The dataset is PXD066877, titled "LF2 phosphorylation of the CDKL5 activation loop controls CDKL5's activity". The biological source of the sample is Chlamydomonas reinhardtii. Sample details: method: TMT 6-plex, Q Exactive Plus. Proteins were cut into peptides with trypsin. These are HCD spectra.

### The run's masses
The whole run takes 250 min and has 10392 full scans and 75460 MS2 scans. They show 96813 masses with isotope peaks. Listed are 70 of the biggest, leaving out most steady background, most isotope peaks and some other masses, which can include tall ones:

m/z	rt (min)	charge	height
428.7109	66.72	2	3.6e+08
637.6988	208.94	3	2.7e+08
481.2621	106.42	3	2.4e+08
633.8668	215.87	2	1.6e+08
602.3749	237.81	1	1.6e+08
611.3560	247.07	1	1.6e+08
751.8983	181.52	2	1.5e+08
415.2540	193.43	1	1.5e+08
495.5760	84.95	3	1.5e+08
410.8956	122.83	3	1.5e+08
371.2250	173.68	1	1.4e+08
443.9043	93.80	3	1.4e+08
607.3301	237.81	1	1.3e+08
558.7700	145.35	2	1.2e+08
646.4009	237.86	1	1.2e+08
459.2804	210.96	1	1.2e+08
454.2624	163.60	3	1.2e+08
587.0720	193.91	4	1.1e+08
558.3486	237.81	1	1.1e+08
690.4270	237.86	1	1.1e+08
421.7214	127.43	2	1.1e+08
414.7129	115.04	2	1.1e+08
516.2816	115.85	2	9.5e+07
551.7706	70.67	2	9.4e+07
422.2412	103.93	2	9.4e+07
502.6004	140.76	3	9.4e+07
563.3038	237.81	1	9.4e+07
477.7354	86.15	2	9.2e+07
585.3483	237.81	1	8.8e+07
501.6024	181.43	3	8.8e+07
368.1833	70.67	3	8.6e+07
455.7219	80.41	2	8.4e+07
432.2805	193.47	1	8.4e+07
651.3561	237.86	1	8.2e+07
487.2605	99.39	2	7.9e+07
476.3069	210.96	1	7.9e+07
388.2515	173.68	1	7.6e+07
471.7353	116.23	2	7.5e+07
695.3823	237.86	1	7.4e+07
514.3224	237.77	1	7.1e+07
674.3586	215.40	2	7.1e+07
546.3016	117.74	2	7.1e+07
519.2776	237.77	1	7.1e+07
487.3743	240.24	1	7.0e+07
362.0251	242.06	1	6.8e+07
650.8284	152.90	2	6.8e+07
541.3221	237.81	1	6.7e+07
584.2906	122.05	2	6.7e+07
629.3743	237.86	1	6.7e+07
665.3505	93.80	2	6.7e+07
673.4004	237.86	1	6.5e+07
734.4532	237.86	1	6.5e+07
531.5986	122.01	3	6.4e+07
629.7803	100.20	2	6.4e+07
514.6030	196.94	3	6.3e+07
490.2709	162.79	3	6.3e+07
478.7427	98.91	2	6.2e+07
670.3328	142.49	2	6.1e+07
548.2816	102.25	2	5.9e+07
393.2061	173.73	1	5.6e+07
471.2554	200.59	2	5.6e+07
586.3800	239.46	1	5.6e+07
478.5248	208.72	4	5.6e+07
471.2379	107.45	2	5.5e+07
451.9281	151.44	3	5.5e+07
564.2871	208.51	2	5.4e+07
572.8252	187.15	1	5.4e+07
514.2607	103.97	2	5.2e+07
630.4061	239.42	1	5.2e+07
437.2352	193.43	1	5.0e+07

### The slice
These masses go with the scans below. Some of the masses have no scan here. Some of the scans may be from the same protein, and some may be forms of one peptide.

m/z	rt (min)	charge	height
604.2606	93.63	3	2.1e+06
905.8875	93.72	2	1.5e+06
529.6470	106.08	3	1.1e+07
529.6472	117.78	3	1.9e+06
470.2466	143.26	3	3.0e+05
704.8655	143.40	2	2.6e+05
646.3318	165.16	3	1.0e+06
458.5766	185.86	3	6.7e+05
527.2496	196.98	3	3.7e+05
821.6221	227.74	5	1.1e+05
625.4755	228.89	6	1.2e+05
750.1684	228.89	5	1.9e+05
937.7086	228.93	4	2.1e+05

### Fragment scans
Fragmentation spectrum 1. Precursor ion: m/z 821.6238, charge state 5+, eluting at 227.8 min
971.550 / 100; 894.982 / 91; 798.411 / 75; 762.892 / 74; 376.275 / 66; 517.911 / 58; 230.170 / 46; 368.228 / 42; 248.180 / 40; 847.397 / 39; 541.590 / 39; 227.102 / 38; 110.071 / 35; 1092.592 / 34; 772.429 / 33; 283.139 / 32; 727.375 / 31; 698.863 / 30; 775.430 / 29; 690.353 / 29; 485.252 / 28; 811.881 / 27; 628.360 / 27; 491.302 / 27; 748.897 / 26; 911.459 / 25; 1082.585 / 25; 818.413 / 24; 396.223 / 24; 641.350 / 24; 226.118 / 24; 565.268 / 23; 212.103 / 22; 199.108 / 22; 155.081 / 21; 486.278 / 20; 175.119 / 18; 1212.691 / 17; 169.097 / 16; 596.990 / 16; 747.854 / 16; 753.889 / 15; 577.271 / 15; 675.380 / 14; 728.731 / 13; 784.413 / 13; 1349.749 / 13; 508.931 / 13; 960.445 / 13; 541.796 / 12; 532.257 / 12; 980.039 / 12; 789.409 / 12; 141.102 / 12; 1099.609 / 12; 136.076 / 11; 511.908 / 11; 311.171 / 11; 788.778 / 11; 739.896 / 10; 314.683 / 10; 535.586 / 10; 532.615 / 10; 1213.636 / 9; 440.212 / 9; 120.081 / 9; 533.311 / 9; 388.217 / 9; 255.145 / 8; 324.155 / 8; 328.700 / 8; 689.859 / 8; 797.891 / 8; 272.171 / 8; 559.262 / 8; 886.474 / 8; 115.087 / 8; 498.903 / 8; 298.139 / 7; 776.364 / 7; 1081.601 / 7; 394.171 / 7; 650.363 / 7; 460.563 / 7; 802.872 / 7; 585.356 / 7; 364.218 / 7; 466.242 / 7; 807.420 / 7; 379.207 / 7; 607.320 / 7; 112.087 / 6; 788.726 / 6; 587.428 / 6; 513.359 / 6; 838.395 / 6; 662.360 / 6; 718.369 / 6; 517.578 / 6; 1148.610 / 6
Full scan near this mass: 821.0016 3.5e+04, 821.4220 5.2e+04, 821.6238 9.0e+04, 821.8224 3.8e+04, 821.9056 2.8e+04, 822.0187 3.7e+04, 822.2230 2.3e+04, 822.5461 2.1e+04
Peak labels: 376.275: y1 +K(tmt), 491.302: y2 +D, 628.360: y3 +H, 314.683: y3^2, 775.430: y4 +F, 388.217: y4^2, 971.550: y6 +PV, 486.278: y6^2, 1099.609: y7 +Q, 1212.691: y8 +L, 1349.749: y9 +H, 675.380: y9^2, 739.896: y10^2 +E, 894.982: y13^2 +PNV, 596.990: y13^3, 980.039: y15^2 +GL, 1092.592: y18^2 +PGA, 728.731: y18^3, 587.428: b1 +(tmt)-K(tmt), 460.563: b9^3, 747.854: b10^2 +D, 498.903: b10^3, 776.364: b11^2 +G, 517.911: b11^3, 811.881: b12^2 +A, 541.590: b12^3, 847.397: b13^2 +A, 565.268: b13^3, 960.445: b15^2 +PE, 1081.601: y7-H2O, 1082.585: y7-NH3, 541.796: y7-NH3^2, 886.474: y13-NH3^2, 533.311: b7-H3PO4^2, 641.350: b9-H3PO4^2, 698.863: b10-H3PO4^2, 727.375: b11-H3PO4^2, 762.892: b12-H3PO4^2, 802.872: b12-H2O^2, 798.411: b13-H3PO4^2, 838.395: b13-H2O^2, 911.459: b15-H3PO4^2, 141.102: int AP-CO, 155.081: int PG, 169.097: int AP, 199.108: int PE-CO, 212.103: int PN, 226.118: int QP, 227.102: int PE, 283.139: int PGAG, 298.139: int APE, 311.171: int PNV, 324.155: int PEP, 379.207: int HLQ, 396.223: int PGAGL, 440.212: int PNVE, 577.271: int PNVEH, 690.353: int PNVEHL, 110.071: Imm-H, 120.081: Imm-F, 230.170: intact tag
Possible sequences: {"(tmt)-K(tmt)GGSAS(ph)HTDDGAAPEPGAGLPNVEHLQPVFHDK(tmt) picked at isotope +1": 0.55, "(tmt)-K(tmt)GGS(ph)ASHTDDGAAPEPGAGLPNVEHLQPVFHDK(tmt) picked at isotope +1": 0.35}
Localization is not certain.
Source protein: Uncharacterized protein (CHLRE_04g224250v5, A0A2K3DUG8)

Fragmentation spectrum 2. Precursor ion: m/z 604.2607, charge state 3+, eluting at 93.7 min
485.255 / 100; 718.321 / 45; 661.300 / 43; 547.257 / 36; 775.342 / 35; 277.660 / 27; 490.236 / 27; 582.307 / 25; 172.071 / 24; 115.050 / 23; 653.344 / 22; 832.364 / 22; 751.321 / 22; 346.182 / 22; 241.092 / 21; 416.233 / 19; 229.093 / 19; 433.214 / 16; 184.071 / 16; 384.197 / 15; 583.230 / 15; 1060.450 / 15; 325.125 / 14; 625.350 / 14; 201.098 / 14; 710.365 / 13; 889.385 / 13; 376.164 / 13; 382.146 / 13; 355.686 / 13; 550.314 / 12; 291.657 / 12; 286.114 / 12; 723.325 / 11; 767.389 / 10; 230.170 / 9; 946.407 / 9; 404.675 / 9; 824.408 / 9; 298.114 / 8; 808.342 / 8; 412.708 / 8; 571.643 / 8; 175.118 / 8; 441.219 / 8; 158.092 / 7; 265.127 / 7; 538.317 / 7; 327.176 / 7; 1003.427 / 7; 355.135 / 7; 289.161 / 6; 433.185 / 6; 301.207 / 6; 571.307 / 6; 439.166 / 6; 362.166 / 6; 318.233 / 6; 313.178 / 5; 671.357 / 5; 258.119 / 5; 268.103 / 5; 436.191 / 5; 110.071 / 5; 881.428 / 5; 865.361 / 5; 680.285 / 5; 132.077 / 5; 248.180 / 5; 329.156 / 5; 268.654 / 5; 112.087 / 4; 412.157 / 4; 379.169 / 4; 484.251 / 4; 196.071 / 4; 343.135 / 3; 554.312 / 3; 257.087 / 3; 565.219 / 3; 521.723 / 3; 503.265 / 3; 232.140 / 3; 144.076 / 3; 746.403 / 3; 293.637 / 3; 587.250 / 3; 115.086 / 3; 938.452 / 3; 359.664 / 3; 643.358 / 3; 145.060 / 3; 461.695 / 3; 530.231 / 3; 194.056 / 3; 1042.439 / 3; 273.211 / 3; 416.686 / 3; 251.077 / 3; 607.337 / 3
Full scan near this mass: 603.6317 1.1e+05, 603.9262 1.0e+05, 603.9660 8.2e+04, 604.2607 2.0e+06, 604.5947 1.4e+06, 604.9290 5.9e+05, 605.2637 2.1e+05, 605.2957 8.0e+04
Peak labels: 175.118: y1 +R, 232.140: y2 +G, 289.161: y3 +G, 346.182: y4 +G, 433.214: y5 +S, 490.236: y6 +G, 547.257: y7 +G, 661.300: y9 +GG, 718.321: y10 +G, 359.664: y10^2, 775.342: y11 +G, 832.364: y12 +G, 416.686: y12^2, 889.385: y13 +G, 946.407: y14 +G, 1003.427: y15 +G, 1060.450: y16 +G, 301.207: b1 +(tmt)-A, 416.233: b2 +D, 583.230: b3 +S(ph), 680.285: b4 +P, 751.321: b5 +A, 808.342: b6 +G, 865.361: b7 +G, 158.092: y1-NH3, 329.156: y4-NH3, 530.231: y7-NH3, 265.127: y7-H2O^2, 587.250: y8-NH3, 293.637: y8-H2O^2, 379.169: y11-H2O^2, 436.191: y13-H2O^2, 1042.439: y16-H2O, 521.723: y16-H2O^2, 485.255: b3-H3PO4, 565.219: b3-H2O, 582.307: b4-H3PO4, 653.344: b5-H3PO4, 710.365: b6-H3PO4, 767.389: b7-H3PO4, 824.408: b8-H3PO4, 881.428: b9-H3PO4, 938.452: b10-H3PO4, 273.211: a1, 723.325: a5, 115.050: int GG, 145.060: int GS, 172.071: int GGG, 229.093: int GGGG, 112.087: Imm-R-NH3, 230.170: intact tag
Possible sequences: {"(tmt)-ADS(ph)PAGGGGGGGGGGGSGGGR": 0.99}
Source protein: Kinesin motor domain-containing protein (CHLRE_19g750197v5, A0A2K3CNE1)

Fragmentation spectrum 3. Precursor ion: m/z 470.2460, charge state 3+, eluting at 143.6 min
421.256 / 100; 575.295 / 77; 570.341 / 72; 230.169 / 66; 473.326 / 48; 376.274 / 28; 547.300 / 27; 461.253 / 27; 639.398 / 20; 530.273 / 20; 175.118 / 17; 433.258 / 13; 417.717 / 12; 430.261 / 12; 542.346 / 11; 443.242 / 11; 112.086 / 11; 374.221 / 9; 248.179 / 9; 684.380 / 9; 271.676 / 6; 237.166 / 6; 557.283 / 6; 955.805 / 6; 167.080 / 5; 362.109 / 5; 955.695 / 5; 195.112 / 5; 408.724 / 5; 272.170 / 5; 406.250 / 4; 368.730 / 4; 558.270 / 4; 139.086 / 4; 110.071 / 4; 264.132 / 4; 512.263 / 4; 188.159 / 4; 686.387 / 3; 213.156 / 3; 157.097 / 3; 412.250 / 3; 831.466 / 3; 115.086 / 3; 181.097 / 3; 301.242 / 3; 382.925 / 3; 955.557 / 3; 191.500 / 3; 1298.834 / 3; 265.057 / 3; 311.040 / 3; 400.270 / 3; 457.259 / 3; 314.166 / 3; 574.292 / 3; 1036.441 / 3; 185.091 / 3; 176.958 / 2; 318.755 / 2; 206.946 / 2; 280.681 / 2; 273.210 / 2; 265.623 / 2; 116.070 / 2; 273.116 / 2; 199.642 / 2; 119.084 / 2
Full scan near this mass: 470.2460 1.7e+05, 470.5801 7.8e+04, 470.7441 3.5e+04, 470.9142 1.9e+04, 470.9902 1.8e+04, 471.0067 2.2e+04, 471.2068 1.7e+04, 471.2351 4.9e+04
Peak labels: 376.274: y1 +K(tmt), 473.326: y2 +P, 237.166: y2^2, 417.717: y5^2 +PPS(ph), 374.221: b2 +(tmt)-SG, 461.253: b3 +S, 575.295: b4 +N, 542.346: y3-H3PO4, 271.676: y3-H3PO4^2, 639.398: y4-H3PO4, 368.730: y5-H3PO4^2, 443.242: b3-H2O, 557.283: b4-H2O, 558.270: b4-NH3, 433.258: a3, 547.300: a4, 362.109: int PPS(ph), 230.169: intact tag
Possible sequences: {"(tmt)-SGSNPPS(ph)PK(tmt)": 0.99}
Source protein: Kinesin motor domain-containing protein (CHLRE_19g750197v5, A0A2K3CNE1)

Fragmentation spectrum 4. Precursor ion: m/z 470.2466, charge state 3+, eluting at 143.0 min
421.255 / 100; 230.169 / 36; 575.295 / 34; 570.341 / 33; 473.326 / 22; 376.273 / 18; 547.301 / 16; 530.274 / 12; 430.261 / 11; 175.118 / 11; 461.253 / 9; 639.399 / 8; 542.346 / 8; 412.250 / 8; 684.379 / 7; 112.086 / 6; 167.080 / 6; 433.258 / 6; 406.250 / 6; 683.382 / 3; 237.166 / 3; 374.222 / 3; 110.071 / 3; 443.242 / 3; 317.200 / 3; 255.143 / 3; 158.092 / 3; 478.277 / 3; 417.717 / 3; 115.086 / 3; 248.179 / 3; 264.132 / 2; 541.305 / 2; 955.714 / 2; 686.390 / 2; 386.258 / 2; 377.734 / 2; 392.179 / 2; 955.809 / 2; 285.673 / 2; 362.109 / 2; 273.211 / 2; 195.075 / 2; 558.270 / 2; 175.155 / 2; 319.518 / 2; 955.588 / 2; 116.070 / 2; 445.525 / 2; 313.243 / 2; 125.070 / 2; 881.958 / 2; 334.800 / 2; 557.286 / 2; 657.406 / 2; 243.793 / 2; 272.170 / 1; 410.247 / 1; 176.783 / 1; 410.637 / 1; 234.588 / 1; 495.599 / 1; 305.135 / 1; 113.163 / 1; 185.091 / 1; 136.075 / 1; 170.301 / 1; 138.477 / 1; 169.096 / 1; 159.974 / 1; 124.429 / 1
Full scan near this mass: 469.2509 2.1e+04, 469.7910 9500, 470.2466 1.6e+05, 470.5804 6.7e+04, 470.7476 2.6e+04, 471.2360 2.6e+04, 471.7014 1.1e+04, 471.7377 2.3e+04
The same precursor as scan 3. Recurring here: scan 3's b2, b3, b4, y1, y2, y2^2 and y5^2.
Peak labels: 376.273: y1 +K(tmt), 473.326: y2 +P, 237.166: y2^2, 417.717: y5^2 +PPS(ph), 317.200: b1 +(tmt)-S, 374.222: b2 +G, 461.253: b3 +S, 575.295: b4 +N, 542.346: y3-H3PO4, 639.399: y4-H3PO4, 443.242: b3-H2O, 557.286: b4-H2O, 558.270: b4-NH3, 433.258: a3, 547.301: a4, 362.109: int PPS(ph), 230.169: intact tag
Possible sequences: {"(tmt)-SGSNPPS(ph)PK(tmt)": 0.99}
Source protein: Kinesin motor domain-containing protein (CHLRE_19g750197v5, A0A2K3CNE1)

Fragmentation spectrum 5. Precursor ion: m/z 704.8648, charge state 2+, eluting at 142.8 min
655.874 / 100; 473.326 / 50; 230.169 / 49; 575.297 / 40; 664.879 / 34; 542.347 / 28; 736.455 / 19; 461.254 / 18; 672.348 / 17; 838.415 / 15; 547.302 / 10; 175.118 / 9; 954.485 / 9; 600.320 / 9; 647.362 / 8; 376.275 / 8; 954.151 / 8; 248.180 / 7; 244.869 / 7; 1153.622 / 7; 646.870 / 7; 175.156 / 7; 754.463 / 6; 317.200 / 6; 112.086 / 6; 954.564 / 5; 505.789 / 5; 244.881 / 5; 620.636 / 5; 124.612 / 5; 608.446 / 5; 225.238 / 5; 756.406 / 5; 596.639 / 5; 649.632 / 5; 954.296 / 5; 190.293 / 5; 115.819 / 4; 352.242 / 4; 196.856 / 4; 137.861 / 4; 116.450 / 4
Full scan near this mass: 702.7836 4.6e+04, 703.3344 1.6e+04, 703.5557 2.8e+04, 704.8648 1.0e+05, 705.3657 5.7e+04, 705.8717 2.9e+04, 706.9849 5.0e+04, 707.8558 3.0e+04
Same neutral mass as scan 3, in a different charge state. Recurring here: that scan's b3, b4, y1 and y2.
Peak labels: 376.275: y1 +K(tmt), 473.326: y2 +P, 317.200: b1 +(tmt)-S, 461.254: b3 +GS, 575.297: b4 +N, 672.348: b5 +P, 542.347: y3-H3PO4, 736.455: y5-H3PO4, 838.415: b7-H3PO4, 547.302: a4, 655.874: precursor-H3PO4^2, 230.169: intact tag
Possible sequences: {"(tmt)-SGSNPPS(ph)PK(tmt)": 0.99}
Source protein: Kinesin motor domain-containing protein (CHLRE_19g750197v5, A0A2K3CNE1)

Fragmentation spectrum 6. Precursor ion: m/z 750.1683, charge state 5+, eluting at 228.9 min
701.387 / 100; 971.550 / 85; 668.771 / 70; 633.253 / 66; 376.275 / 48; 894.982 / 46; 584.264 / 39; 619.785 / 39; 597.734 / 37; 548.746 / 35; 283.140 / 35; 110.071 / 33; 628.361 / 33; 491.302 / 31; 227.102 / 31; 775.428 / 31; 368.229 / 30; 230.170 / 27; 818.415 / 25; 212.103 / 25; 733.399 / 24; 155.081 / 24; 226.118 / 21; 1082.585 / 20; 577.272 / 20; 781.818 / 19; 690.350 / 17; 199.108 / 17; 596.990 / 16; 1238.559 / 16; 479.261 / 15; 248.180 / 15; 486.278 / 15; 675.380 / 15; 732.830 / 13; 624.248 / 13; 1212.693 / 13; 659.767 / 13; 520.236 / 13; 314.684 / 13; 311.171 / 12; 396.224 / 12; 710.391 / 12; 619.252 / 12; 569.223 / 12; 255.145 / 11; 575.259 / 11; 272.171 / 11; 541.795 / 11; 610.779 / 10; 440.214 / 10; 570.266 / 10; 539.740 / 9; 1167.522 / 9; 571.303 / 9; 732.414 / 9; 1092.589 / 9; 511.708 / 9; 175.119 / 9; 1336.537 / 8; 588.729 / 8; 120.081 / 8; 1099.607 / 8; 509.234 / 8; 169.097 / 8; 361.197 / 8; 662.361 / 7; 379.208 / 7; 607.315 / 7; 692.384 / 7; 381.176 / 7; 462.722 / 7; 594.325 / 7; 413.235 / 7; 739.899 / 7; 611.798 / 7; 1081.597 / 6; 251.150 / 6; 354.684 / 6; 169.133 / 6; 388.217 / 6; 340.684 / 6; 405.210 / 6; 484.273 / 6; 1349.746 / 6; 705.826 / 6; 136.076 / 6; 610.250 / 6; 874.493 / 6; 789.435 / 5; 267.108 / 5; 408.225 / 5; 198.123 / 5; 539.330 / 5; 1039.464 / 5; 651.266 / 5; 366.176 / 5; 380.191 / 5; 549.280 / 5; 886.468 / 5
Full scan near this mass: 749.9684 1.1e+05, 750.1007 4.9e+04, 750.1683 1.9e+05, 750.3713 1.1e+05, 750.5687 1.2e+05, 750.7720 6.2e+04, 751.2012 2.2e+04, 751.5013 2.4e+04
Peak labels: 376.275: y1 +K(tmt), 491.302: y2 +D, 628.361: y3 +H, 314.684: y3^2, 775.428: y4 +F, 388.217: y4^2, 874.493: y5 +V, 971.550: y6 +P, 486.278: y6^2, 1099.607: y7 +Q, 1212.693: y8 +L, 1349.746: y9 +H, 675.380: y9^2, 739.899: y10^2 +E, 789.435: y11^2 +V, 894.982: y13^2 +PN, 596.990: y13^3, 1092.589: y18^2, 511.708: b8^2, 569.223: b9^2 +D, 597.734: b10^2 +G, 633.253: b11^2 +A, 1336.537: b12 +A, 668.771: b12^2, 781.818: b14^2 +PE, 379.208: y4-H2O^2, 1081.597: y7-H2O, 1082.585: y7-NH3, 541.795: y7-NH3^2, 886.468: y13-NH3^2, 413.235: b3-H3PO4, 484.273: b4-H3PO4, 571.303: b5-H3PO4, 651.266: b5-H2O, 354.684: b6-H3PO4^2, 405.210: b7-H3PO4^2, 462.722: b8-H3PO4^2, 1039.464: b9-H3PO4, 520.236: b9-H3PO4^2, 548.746: b10-H3PO4^2, 588.729: b10-H2O^2, 1167.522: b11-H3PO4, 584.264: b11-H3PO4^2, 624.248: b11-H2O^2, 1238.559: b12-H3PO4, 619.785: b12-H3PO4^2, 659.767: b12-H2O^2, 732.830: b14-H3PO4^2, 155.081: int PG, 169.097: int AP, 198.123: int QP-CO, 199.108: int PE-CO, 212.103: int PN, 226.118: int QP, 227.102: int PE, 251.150: int HL, 267.108: int EH, 283.140: int PGAG, 311.171: int PNV, 366.176: int VEH, 380.191: int EHL, 381.176: int PEPG, 396.224: int PGAGL, 440.214: int PNVE, 479.261: int VEHL, 509.234: int PEPGAG, 577.272: int PNVEH, 110.071: Imm-H, 120.081: Imm-F, 230.170: intact tag
Possible sequences: {"(tmt)-GGS(ph)ASHTDDGAAPEPGAGLPNVEHLQPVFHDK(tmt) picked at isotope +1": 0.95}
Source protein: Uncharacterized protein (CHLRE_04g224250v5, A0A2K3DUG8)

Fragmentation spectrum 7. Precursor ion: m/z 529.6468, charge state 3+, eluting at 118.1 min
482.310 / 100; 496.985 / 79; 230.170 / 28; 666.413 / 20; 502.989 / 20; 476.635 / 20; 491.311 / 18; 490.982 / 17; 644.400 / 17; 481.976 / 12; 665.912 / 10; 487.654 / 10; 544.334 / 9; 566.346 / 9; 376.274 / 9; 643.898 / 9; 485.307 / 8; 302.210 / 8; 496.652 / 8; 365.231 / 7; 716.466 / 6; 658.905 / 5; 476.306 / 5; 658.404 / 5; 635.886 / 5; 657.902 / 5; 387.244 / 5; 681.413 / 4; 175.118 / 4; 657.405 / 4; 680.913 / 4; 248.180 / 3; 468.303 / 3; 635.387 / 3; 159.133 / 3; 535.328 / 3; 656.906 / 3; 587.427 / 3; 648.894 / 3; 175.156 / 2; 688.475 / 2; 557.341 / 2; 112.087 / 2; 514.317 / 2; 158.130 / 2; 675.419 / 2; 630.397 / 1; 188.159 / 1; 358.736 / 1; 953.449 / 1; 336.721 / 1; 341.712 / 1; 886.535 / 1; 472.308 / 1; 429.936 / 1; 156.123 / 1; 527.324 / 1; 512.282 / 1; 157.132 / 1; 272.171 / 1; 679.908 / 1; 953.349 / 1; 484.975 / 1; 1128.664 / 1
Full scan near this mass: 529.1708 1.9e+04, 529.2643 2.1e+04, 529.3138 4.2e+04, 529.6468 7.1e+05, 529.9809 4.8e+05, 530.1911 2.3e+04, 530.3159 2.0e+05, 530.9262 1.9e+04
Peak labels: no ion series assigned
Possible sequences: not identified

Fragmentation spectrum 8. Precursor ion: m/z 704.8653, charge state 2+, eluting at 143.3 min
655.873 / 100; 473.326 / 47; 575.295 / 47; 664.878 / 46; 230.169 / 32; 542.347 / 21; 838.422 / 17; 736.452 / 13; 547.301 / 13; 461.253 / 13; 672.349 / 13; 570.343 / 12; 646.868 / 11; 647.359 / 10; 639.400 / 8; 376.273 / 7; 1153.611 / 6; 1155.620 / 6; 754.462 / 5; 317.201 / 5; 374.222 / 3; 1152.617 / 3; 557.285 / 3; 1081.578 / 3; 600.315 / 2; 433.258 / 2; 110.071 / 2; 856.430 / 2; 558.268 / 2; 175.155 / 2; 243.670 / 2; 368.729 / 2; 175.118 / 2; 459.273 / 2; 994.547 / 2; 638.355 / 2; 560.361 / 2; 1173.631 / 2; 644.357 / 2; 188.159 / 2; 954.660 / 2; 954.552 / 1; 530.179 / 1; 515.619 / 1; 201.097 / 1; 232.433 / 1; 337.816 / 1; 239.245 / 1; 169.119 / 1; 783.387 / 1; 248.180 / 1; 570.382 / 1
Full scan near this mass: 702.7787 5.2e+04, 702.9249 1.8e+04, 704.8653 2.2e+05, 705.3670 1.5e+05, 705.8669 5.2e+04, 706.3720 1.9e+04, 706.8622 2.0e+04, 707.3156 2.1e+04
The same neutral mass as scan 3, at another charge and at about the same time. The peaks in common include scan 3's b2, b3, b4, y1 and y2.
Peak labels: 376.273: y1 +K(tmt), 473.326: y2 +P, 317.201: b1 +(tmt)-S, 374.222: b2 +G, 461.253: b3 +S, 575.295: b4 +N, 672.349: b5 +P, 542.347: y3-H3PO4, 639.400: y4-H3PO4, 736.452: y5-H3PO4, 368.729: y5-H3PO4^2, 994.547: y8-H3PO4, 557.285: b4-H2O, 558.268: b4-NH3, 838.422: b7-H3PO4, 433.258: a3, 547.301: a4, 644.357: a5, 655.873: precursor-H3PO4^2, 230.169: intact tag
Possible sequences: {"(tmt)-SGSNPPS(ph)PK(tmt)": 0.99}
Source protein: Kinesin motor domain-containing protein (CHLRE_19g750197v5, A0A2K3CNE1)

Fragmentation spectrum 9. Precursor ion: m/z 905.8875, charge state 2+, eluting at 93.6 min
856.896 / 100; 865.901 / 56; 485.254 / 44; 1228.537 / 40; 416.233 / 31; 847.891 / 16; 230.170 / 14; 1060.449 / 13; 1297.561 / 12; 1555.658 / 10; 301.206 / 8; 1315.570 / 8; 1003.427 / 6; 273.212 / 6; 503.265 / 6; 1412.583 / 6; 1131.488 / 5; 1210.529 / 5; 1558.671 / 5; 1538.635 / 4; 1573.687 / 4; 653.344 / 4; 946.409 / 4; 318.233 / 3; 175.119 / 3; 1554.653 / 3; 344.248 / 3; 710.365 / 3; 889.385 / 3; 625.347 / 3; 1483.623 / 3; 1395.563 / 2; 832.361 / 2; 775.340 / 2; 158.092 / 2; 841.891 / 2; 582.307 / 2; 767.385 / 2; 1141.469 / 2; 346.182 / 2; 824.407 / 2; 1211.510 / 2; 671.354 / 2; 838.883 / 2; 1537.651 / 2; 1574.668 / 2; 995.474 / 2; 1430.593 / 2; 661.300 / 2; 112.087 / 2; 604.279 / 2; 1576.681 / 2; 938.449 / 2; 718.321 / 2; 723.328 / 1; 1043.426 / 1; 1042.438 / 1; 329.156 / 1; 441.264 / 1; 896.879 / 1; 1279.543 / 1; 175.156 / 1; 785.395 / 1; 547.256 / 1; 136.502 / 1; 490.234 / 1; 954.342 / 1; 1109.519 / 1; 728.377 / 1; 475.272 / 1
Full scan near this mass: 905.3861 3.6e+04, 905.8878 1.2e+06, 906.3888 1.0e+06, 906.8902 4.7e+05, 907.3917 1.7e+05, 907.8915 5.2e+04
Same neutral mass as scan 2, at another charge and at about the same time. The peaks in common include that scan's y9, y10, y11, y12, y13, y14, y15 and y16.
Peak labels: 175.119: y1 +R, 346.182: y4 +GGG, 490.234: y6 +GS, 547.256: y7 +G, 604.279: y8 +G, 661.300: y9 +G, 718.321: y10 +G, 775.340: y11 +G, 832.361: y12 +G, 889.385: y13 +G, 946.409: y14 +G, 1003.427: y15 +G, 1060.449: y16 +G, 1131.488: y17 +A, 1228.537: y18 +P, 301.206: b1 +(tmt)-A, 416.233: b2 +D, 158.092: y1-NH3, 329.156: y4-NH3, 1042.438: y16-H2O, 1043.426: y16-NH3, 1210.529: y18-H2O, 1211.510: y18-NH3, 1297.561: y19-H3PO4, 1412.583: y20-H3PO4, 485.254: b3-H3PO4, 582.307: b4-H3PO4, 653.344: b5-H3PO4, 710.365: b6-H3PO4, 767.385: b7-H3PO4, 824.407: b8-H3PO4, 938.449: b10-H3PO4, 995.474: b11-H3PO4, 1109.519: b13-H3PO4, 273.212: a1, 856.896: precursor-H3PO4^2, 896.879: precursor-H2O^2, 112.087: Imm-R-NH3, 230.170: intact tag
Possible sequences: {"(tmt)-ADS(ph)PAGGGGGGGGGGGSGGGR": 0.99}
Source protein: Kinesin motor domain-containing protein (CHLRE_19g750197v5, A0A2K3CNE1)

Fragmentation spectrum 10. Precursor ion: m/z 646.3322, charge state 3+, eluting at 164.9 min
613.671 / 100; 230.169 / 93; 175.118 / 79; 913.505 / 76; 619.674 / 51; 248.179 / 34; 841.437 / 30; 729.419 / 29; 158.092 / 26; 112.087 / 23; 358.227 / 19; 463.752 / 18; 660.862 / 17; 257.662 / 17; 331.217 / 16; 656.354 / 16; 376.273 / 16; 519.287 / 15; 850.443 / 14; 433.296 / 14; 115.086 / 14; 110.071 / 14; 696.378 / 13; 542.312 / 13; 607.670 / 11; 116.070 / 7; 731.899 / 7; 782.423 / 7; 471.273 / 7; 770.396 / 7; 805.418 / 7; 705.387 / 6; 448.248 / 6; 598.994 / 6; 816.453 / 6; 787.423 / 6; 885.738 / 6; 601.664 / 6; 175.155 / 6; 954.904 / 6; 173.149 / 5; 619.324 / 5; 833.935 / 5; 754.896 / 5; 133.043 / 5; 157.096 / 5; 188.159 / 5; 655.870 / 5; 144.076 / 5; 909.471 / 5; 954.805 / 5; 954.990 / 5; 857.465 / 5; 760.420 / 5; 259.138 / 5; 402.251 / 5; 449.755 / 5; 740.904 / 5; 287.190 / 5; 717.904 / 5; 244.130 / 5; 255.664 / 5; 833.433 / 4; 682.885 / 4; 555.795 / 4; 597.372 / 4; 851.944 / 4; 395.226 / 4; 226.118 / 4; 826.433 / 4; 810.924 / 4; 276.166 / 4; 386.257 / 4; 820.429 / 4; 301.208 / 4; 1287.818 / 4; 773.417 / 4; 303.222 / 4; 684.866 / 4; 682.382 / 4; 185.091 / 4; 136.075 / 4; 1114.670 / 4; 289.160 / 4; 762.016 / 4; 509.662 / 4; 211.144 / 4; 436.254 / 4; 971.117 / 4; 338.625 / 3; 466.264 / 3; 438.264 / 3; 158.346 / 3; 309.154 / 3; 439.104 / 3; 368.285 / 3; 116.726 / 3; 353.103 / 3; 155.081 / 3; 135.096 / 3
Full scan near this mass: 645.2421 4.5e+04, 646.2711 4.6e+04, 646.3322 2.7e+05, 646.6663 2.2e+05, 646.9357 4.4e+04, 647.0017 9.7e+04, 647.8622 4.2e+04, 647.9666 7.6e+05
Peak labels: 175.118: y1 +R, 276.166: y2 +T, 448.248: y4 +AT, 519.287: y5 +A, 729.419: y7 +PL, 816.453: y8 +S, 913.505: y9 +P, 684.866: y13^2, 331.217: b1 +(tmt)-T, 402.251: b2 +A, 158.092: y1-NH3, 259.138: y2-NH3, 754.896: y15-H3PO4^2, 471.273: b3-H3PO4, 542.312: b4-H3PO4, 656.354: b5-H3PO4, 770.396: b6-H3PO4, 463.752: b7-H3PO4^2, 555.795: b9-H3PO4^2, 660.862: b11-H3PO4^2, 696.378: b12-H3PO4^2, 731.899: b13-H3PO4^2, 782.423: b14-H3PO4^2, 303.222: a1, 613.671: precursor-H3PO4^3, 157.096: int PS-CO, 185.091: int PS, 211.144: int PL, 226.118: int AAT-H2O, 244.130: int AAT, 395.226: int PSPL, 466.264: int PSPLA, 112.087: Imm-R-NH3, 230.169: intact tag
Possible sequences: {"(tmt)-TAS(ph)ANNRPSPLAATTR": 0.99}
Source protein: Kinesin motor domain-containing protein (CHLRE_19g750197v5, A0A2K3CNE1)

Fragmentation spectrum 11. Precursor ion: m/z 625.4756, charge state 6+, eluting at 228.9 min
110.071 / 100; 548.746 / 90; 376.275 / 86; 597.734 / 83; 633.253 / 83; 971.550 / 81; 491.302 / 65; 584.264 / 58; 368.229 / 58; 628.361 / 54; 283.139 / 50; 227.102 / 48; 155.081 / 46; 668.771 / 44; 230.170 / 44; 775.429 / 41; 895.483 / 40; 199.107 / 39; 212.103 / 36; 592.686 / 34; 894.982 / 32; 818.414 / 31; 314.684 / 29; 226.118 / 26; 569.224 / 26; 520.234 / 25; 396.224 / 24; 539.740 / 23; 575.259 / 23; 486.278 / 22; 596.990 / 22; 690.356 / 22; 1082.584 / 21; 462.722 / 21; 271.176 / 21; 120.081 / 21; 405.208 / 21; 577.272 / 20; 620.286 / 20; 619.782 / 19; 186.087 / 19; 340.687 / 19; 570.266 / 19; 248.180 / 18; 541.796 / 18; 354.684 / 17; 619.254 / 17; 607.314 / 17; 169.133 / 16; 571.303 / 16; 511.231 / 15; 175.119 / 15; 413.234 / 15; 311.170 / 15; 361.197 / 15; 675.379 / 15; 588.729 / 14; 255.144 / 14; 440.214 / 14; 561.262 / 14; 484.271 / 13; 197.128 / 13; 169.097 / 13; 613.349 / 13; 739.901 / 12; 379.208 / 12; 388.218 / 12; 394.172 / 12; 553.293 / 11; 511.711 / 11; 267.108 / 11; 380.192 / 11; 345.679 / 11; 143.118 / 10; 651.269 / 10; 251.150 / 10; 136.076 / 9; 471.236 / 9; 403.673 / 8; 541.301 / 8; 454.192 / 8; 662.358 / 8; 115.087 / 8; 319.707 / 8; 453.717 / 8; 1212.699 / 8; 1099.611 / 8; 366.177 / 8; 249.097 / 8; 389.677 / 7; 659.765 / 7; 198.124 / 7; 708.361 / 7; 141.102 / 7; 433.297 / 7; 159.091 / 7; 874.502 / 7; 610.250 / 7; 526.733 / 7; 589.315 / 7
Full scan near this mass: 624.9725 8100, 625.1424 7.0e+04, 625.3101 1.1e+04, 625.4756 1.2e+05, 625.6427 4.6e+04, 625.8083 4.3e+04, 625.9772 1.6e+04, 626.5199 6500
Peak labels: 376.275: y1 +K(tmt), 491.302: y2 +D, 628.361: y3 +H, 314.684: y3^2, 775.429: y4 +F, 388.218: y4^2, 874.502: y5 +V, 971.550: y6 +P, 486.278: y6^2, 1099.611: y7 +Q, 1212.699: y8 +L, 675.379: y9^2 +H, 739.901: y10^2 +E, 894.982: y13^2 +PNV, 596.990: y13^3, 403.673: b6^2, 454.192: b7^2 +T, 511.711: b8^2 +D, 569.224: b9^2 +D, 597.734: b10^2 +G, 633.253: b11^2 +A, 668.771: b12^2 +A, 379.208: y4-H2O^2, 1082.584: y7-NH3, 541.301: y7-H2O^2, 541.796: y7-NH3^2, 413.234: b3-H3PO4, 484.271: b4-H3PO4, 571.303: b5-H3PO4, 651.269: b5-H2O, 708.361: b6-H3PO4, 354.684: b6-H3PO4^2, 405.208: b7-H3PO4^2, 462.722: b8-H3PO4^2, 520.234: b9-H3PO4^2, 548.746: b10-H3PO4^2, 588.729: b10-H2O^2, 584.264: b11-H3PO4^2, 619.782: b12-H3PO4^2, 659.765: b12-H2O^2, 141.102: int AP-CO, 155.081: int PG, 169.097: int AP, 169.133: int PV-CO, 186.087: int GAG, 197.128: int PV, 198.124: int QP-CO, 199.107: int PE-CO, 212.103: int PN, 226.118: int QP, 227.102: int PE, 249.097: int EH-H2O, 251.150: int HL, 267.108: int EH, 283.139: int PGAG, 311.170: int PNV, 366.177: int VEH, 380.192: int EHL, 396.224: int PGAGL, 440.214: int PNVE, 577.272: int PNVEH, 690.356: int PNVEHL, 110.071: Imm-H, 120.081: Imm-F, 230.170: intact tag, 620.286: b12-H3PO4^2+i, 895.483: y13^2+i
Possible sequences: {"(tmt)-GGS(ph)ASHTDDGAAPEPGAGLPNVEHLQPVFHDK(tmt) picked at isotope +2": 0.98}
Source protein: Uncharacterized protein (CHLRE_04g224250v5, A0A2K3DUG8)

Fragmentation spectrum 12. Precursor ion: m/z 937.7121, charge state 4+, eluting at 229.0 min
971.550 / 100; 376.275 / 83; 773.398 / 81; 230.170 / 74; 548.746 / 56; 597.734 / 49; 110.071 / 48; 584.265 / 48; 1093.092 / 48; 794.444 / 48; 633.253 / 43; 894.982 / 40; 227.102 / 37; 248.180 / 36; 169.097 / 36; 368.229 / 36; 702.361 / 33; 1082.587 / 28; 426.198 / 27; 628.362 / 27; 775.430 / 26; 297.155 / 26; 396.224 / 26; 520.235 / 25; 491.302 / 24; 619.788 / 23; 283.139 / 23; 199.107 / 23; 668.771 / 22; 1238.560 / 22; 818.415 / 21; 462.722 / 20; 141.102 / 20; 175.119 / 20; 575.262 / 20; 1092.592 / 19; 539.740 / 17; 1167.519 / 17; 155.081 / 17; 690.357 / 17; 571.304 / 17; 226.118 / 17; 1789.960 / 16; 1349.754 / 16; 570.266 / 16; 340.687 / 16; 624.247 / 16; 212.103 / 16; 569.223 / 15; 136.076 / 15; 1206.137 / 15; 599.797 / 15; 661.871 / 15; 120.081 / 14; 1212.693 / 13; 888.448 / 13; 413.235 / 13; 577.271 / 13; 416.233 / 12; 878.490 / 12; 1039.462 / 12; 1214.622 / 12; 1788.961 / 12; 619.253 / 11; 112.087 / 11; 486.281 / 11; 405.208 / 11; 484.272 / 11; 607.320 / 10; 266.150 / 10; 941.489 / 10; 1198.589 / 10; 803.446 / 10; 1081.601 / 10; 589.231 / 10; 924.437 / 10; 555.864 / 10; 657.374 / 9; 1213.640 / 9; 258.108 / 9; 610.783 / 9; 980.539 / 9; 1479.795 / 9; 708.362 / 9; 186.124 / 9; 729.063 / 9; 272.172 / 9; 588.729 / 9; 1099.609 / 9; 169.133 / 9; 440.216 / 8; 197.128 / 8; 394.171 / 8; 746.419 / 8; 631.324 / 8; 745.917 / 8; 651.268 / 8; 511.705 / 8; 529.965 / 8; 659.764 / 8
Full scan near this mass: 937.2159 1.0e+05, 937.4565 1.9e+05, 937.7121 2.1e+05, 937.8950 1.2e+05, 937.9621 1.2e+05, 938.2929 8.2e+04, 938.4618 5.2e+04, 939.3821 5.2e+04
Peak labels: 376.275: y1 +K(tmt), 491.302: y2 +D, 628.362: y3 +H, 775.430: y4 +F, 971.550: y6 +PV, 486.281: y6^2, 1099.609: y7 +Q, 1212.693: y8 +L, 1349.754: y9 +H, 1788.961: y13, 894.982: y13^2, 1092.592: y18^2, 511.705: b8^2, 569.223: b9^2 +D, 597.734: b10^2 +G, 633.253: b11^2 +A, 668.771: b12^2 +A, 1081.601: y7-H2O, 1082.587: y7-NH3, 413.235: b3-H3PO4, 484.272: b4-H3PO4, 571.304: b5-H3PO4, 651.268: b5-H2O, 708.362: b6-H3PO4, 405.208: b7-H3PO4^2, 924.437: b8-H3PO4, 462.722: b8-H3PO4^2, 1039.462: b9-H3PO4, 520.235: b9-H3PO4^2, 548.746: b10-H3PO4^2, 588.729: b10-H2O^2, 1167.519: b11-H3PO4, 584.265: b11-H3PO4^2, 624.247: b11-H2O^2, 1238.560: b12-H3PO4, 619.788: b12-H3PO4^2, 659.764: b12-H2O^2, 141.102: int AP-CO, 155.081: int PG, 169.097: int AP, 169.133: int PV-CO, 197.128: int PV, 199.107: int PE-CO, 212.103: int PN, 226.118: int QP, 227.102: int PE, 283.139: int PGAG, 297.155: int GAAP, 396.224: int PGAGL, 440.216: int PNVE, 577.271: int PNVEH, 690.357: int PNVEHL, 110.071: Imm-H, 120.081: Imm-F, 230.170: intact tag, 589.231: b10-H2O^2+i, 1093.092: y18^2+i, 1789.960: y13+i
Possible sequences: {"(tmt)-GGS(ph)ASHTDDGAAPEPGAGLPNVEHLQPVFHDK(tmt) picked at isotope +2": 0.98}
Source protein: Uncharacterized protein (CHLRE_04g224250v5, A0A2K3DUG8)

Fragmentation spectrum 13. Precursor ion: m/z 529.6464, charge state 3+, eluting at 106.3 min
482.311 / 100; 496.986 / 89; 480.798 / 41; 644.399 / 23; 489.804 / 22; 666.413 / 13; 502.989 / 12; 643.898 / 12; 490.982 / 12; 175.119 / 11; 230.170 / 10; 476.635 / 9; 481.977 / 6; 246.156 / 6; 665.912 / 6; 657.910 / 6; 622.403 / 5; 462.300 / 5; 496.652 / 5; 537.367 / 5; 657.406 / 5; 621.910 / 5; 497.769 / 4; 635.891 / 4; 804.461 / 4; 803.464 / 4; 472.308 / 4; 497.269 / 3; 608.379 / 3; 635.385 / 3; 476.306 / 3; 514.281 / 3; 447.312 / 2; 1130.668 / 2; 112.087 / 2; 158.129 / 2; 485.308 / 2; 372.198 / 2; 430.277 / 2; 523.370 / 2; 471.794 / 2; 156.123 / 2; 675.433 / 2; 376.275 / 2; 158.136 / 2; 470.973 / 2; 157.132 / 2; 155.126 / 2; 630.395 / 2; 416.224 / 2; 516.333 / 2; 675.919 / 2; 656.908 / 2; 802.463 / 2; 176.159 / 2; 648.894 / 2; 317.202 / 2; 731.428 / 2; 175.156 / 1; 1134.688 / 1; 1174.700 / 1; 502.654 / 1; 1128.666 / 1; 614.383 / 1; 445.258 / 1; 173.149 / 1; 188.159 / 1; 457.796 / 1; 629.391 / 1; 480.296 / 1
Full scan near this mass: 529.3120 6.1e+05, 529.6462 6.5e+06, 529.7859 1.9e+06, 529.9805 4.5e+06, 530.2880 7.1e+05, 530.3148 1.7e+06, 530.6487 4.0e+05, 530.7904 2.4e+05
Peak labels: 175.119: y1 +R, 246.156: y2 +A, 537.367: b3^2 +(tmt)-K(tmt)K(tmt)E, 416.224: y4-H3PO4, 622.403: b5-H3PO4^2, 657.910: b6-H3PO4^2, 496.986: precursor-H3PO4^3, 112.087: Imm-R-NH3, 230.170: intact tag
Possible sequences: {"(tmt)-K(tmt)K(tmt)ETS(ph)AR": 0.20, "(tmt)-K(tmt)K(tmt)ET(ph)SAR": 0.05}
Localization is not certain.
Source protein: Uncharacterized protein (CHLRE_04g224250v5, A0A2K3DUG8), if the peptide is right

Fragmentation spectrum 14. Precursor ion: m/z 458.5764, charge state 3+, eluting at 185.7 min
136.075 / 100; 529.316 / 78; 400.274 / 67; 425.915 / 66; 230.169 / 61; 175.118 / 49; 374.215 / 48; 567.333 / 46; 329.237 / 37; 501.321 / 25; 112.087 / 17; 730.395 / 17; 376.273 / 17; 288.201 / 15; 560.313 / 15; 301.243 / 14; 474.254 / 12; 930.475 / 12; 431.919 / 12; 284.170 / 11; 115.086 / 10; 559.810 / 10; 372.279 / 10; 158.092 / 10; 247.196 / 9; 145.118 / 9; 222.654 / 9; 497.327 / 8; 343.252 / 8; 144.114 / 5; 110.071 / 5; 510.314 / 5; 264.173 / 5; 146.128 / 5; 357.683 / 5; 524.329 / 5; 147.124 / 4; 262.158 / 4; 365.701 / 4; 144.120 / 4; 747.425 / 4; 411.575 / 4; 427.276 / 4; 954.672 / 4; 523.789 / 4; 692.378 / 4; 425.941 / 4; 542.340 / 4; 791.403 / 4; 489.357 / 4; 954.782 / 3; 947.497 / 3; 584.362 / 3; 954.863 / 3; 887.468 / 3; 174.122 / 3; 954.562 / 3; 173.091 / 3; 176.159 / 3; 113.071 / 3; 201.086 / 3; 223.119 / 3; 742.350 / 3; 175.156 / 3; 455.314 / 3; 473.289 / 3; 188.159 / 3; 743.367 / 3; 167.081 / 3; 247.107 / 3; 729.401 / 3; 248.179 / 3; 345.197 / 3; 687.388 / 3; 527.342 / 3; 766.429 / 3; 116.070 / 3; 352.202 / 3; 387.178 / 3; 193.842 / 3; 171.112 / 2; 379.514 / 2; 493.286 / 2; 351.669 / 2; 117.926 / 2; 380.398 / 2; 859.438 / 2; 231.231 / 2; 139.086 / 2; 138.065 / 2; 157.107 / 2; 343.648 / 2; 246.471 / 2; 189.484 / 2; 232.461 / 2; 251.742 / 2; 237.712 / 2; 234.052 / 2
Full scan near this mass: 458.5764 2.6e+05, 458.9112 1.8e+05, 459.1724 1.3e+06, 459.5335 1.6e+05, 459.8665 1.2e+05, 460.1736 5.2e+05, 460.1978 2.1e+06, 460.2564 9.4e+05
Peak labels: 175.118: y1 +R, 288.201: y2 +L, 222.654: y3^2 +R, 329.237: b1 +(tmt)-V, 400.274: b2 +A, 529.316: b3 +E, 692.378: b4 +Y, 157.107: y1-H2O, 158.092: y1-NH3, 427.276: y3-NH3, 527.342: y4-H3PO4, 264.173: y4-H3PO4^2, 584.362: y5-H3PO4, 747.425: y6-H3PO4, 374.215: y6-H3PO4^2, 947.497: y8-H3PO4, 474.254: y8-H3PO4^2, 301.243: a1, 372.279: a2, 501.321: a3, 425.915: precursor-H3PO4^3, 173.091: int AE-CO, 201.086: int AE, 112.087: Imm-R-NH3, 136.075: Imm-Y, 230.169: intact tag
Possible sequences: {"(tmt)-VAEYGT(ph)RLR": 0.99}
Source protein: Uncharacterized protein (CHLRE_04g224250v5, A0A2K3DUG8)

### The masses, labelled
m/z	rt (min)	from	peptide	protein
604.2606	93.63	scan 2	(tmt)-ADS(ph)PAGGGGGGGGGGGSGGGR	Kinesin motor domain-containing protein (A0A2K3CNE1)
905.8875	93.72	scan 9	(tmt)-ADS(ph)PAGGGGGGGGGGGSGGGR	Kinesin motor domain-containing protein (A0A2K3CNE1)
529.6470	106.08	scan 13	(tmt)-K(tmt)K(tmt)ETS(ph)AR (only a guess)	Uncharacterized protein (A0A2K3DUG8), if the peptide is right
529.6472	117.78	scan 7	unknown	-
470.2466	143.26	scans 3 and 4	(tmt)-SGSNPPS(ph)PK(tmt)	Kinesin motor domain-containing protein (A0A2K3CNE1)
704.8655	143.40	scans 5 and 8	(tmt)-SGSNPPS(ph)PK(tmt)	Kinesin motor domain-containing protein (A0A2K3CNE1)
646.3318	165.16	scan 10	(tmt)-TAS(ph)ANNRPSPLAATTR	Kinesin motor domain-containing protein (A0A2K3CNE1)
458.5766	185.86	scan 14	(tmt)-VAEYGT(ph)RLR	Uncharacterized protein (A0A2K3DUG8)
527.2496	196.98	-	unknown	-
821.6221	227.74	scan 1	(tmt)-K(tmt)GGSAS(ph)HTDDGAAPEPGAGLPNVEHLQPVFHDK(tmt) picked at isotope +1 (site uncertain)	Uncharacterized protein (A0A2K3DUG8)
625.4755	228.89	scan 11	(tmt)-GGS(ph)ASHTDDGAAPEPGAGLPNVEHLQPVFHDK(tmt) picked at isotope +2	Uncharacterized protein (A0A2K3DUG8)
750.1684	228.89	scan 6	(tmt)-GGS(ph)ASHTDDGAAPEPGAGLPNVEHLQPVFHDK(tmt) picked at isotope +1	Uncharacterized protein (A0A2K3DUG8)
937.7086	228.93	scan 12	(tmt)-GGS(ph)ASHTDDGAAPEPGAGLPNVEHLQPVFHDK(tmt) picked at isotope +2	Uncharacterized protein (A0A2K3DUG8)

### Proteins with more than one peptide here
- Scans 1, 6, 11, 12 and 14: 3 peptides of Uncharacterized protein (CHLRE_04g224250v5, A0A2K3DUG8). These scans cover residues 323-331 and 826-858 of its 976 residues. Scan 13 may belong here too.
- Scans 2, 3, 4, 5, 8, 9 and 10: 3 peptides of Kinesin motor domain-containing protein (CHLRE_19g750197v5, A0A2K3CNE1). These scans cover residues 68-83, 791-811 and 1127-1135 of its 1154 residues.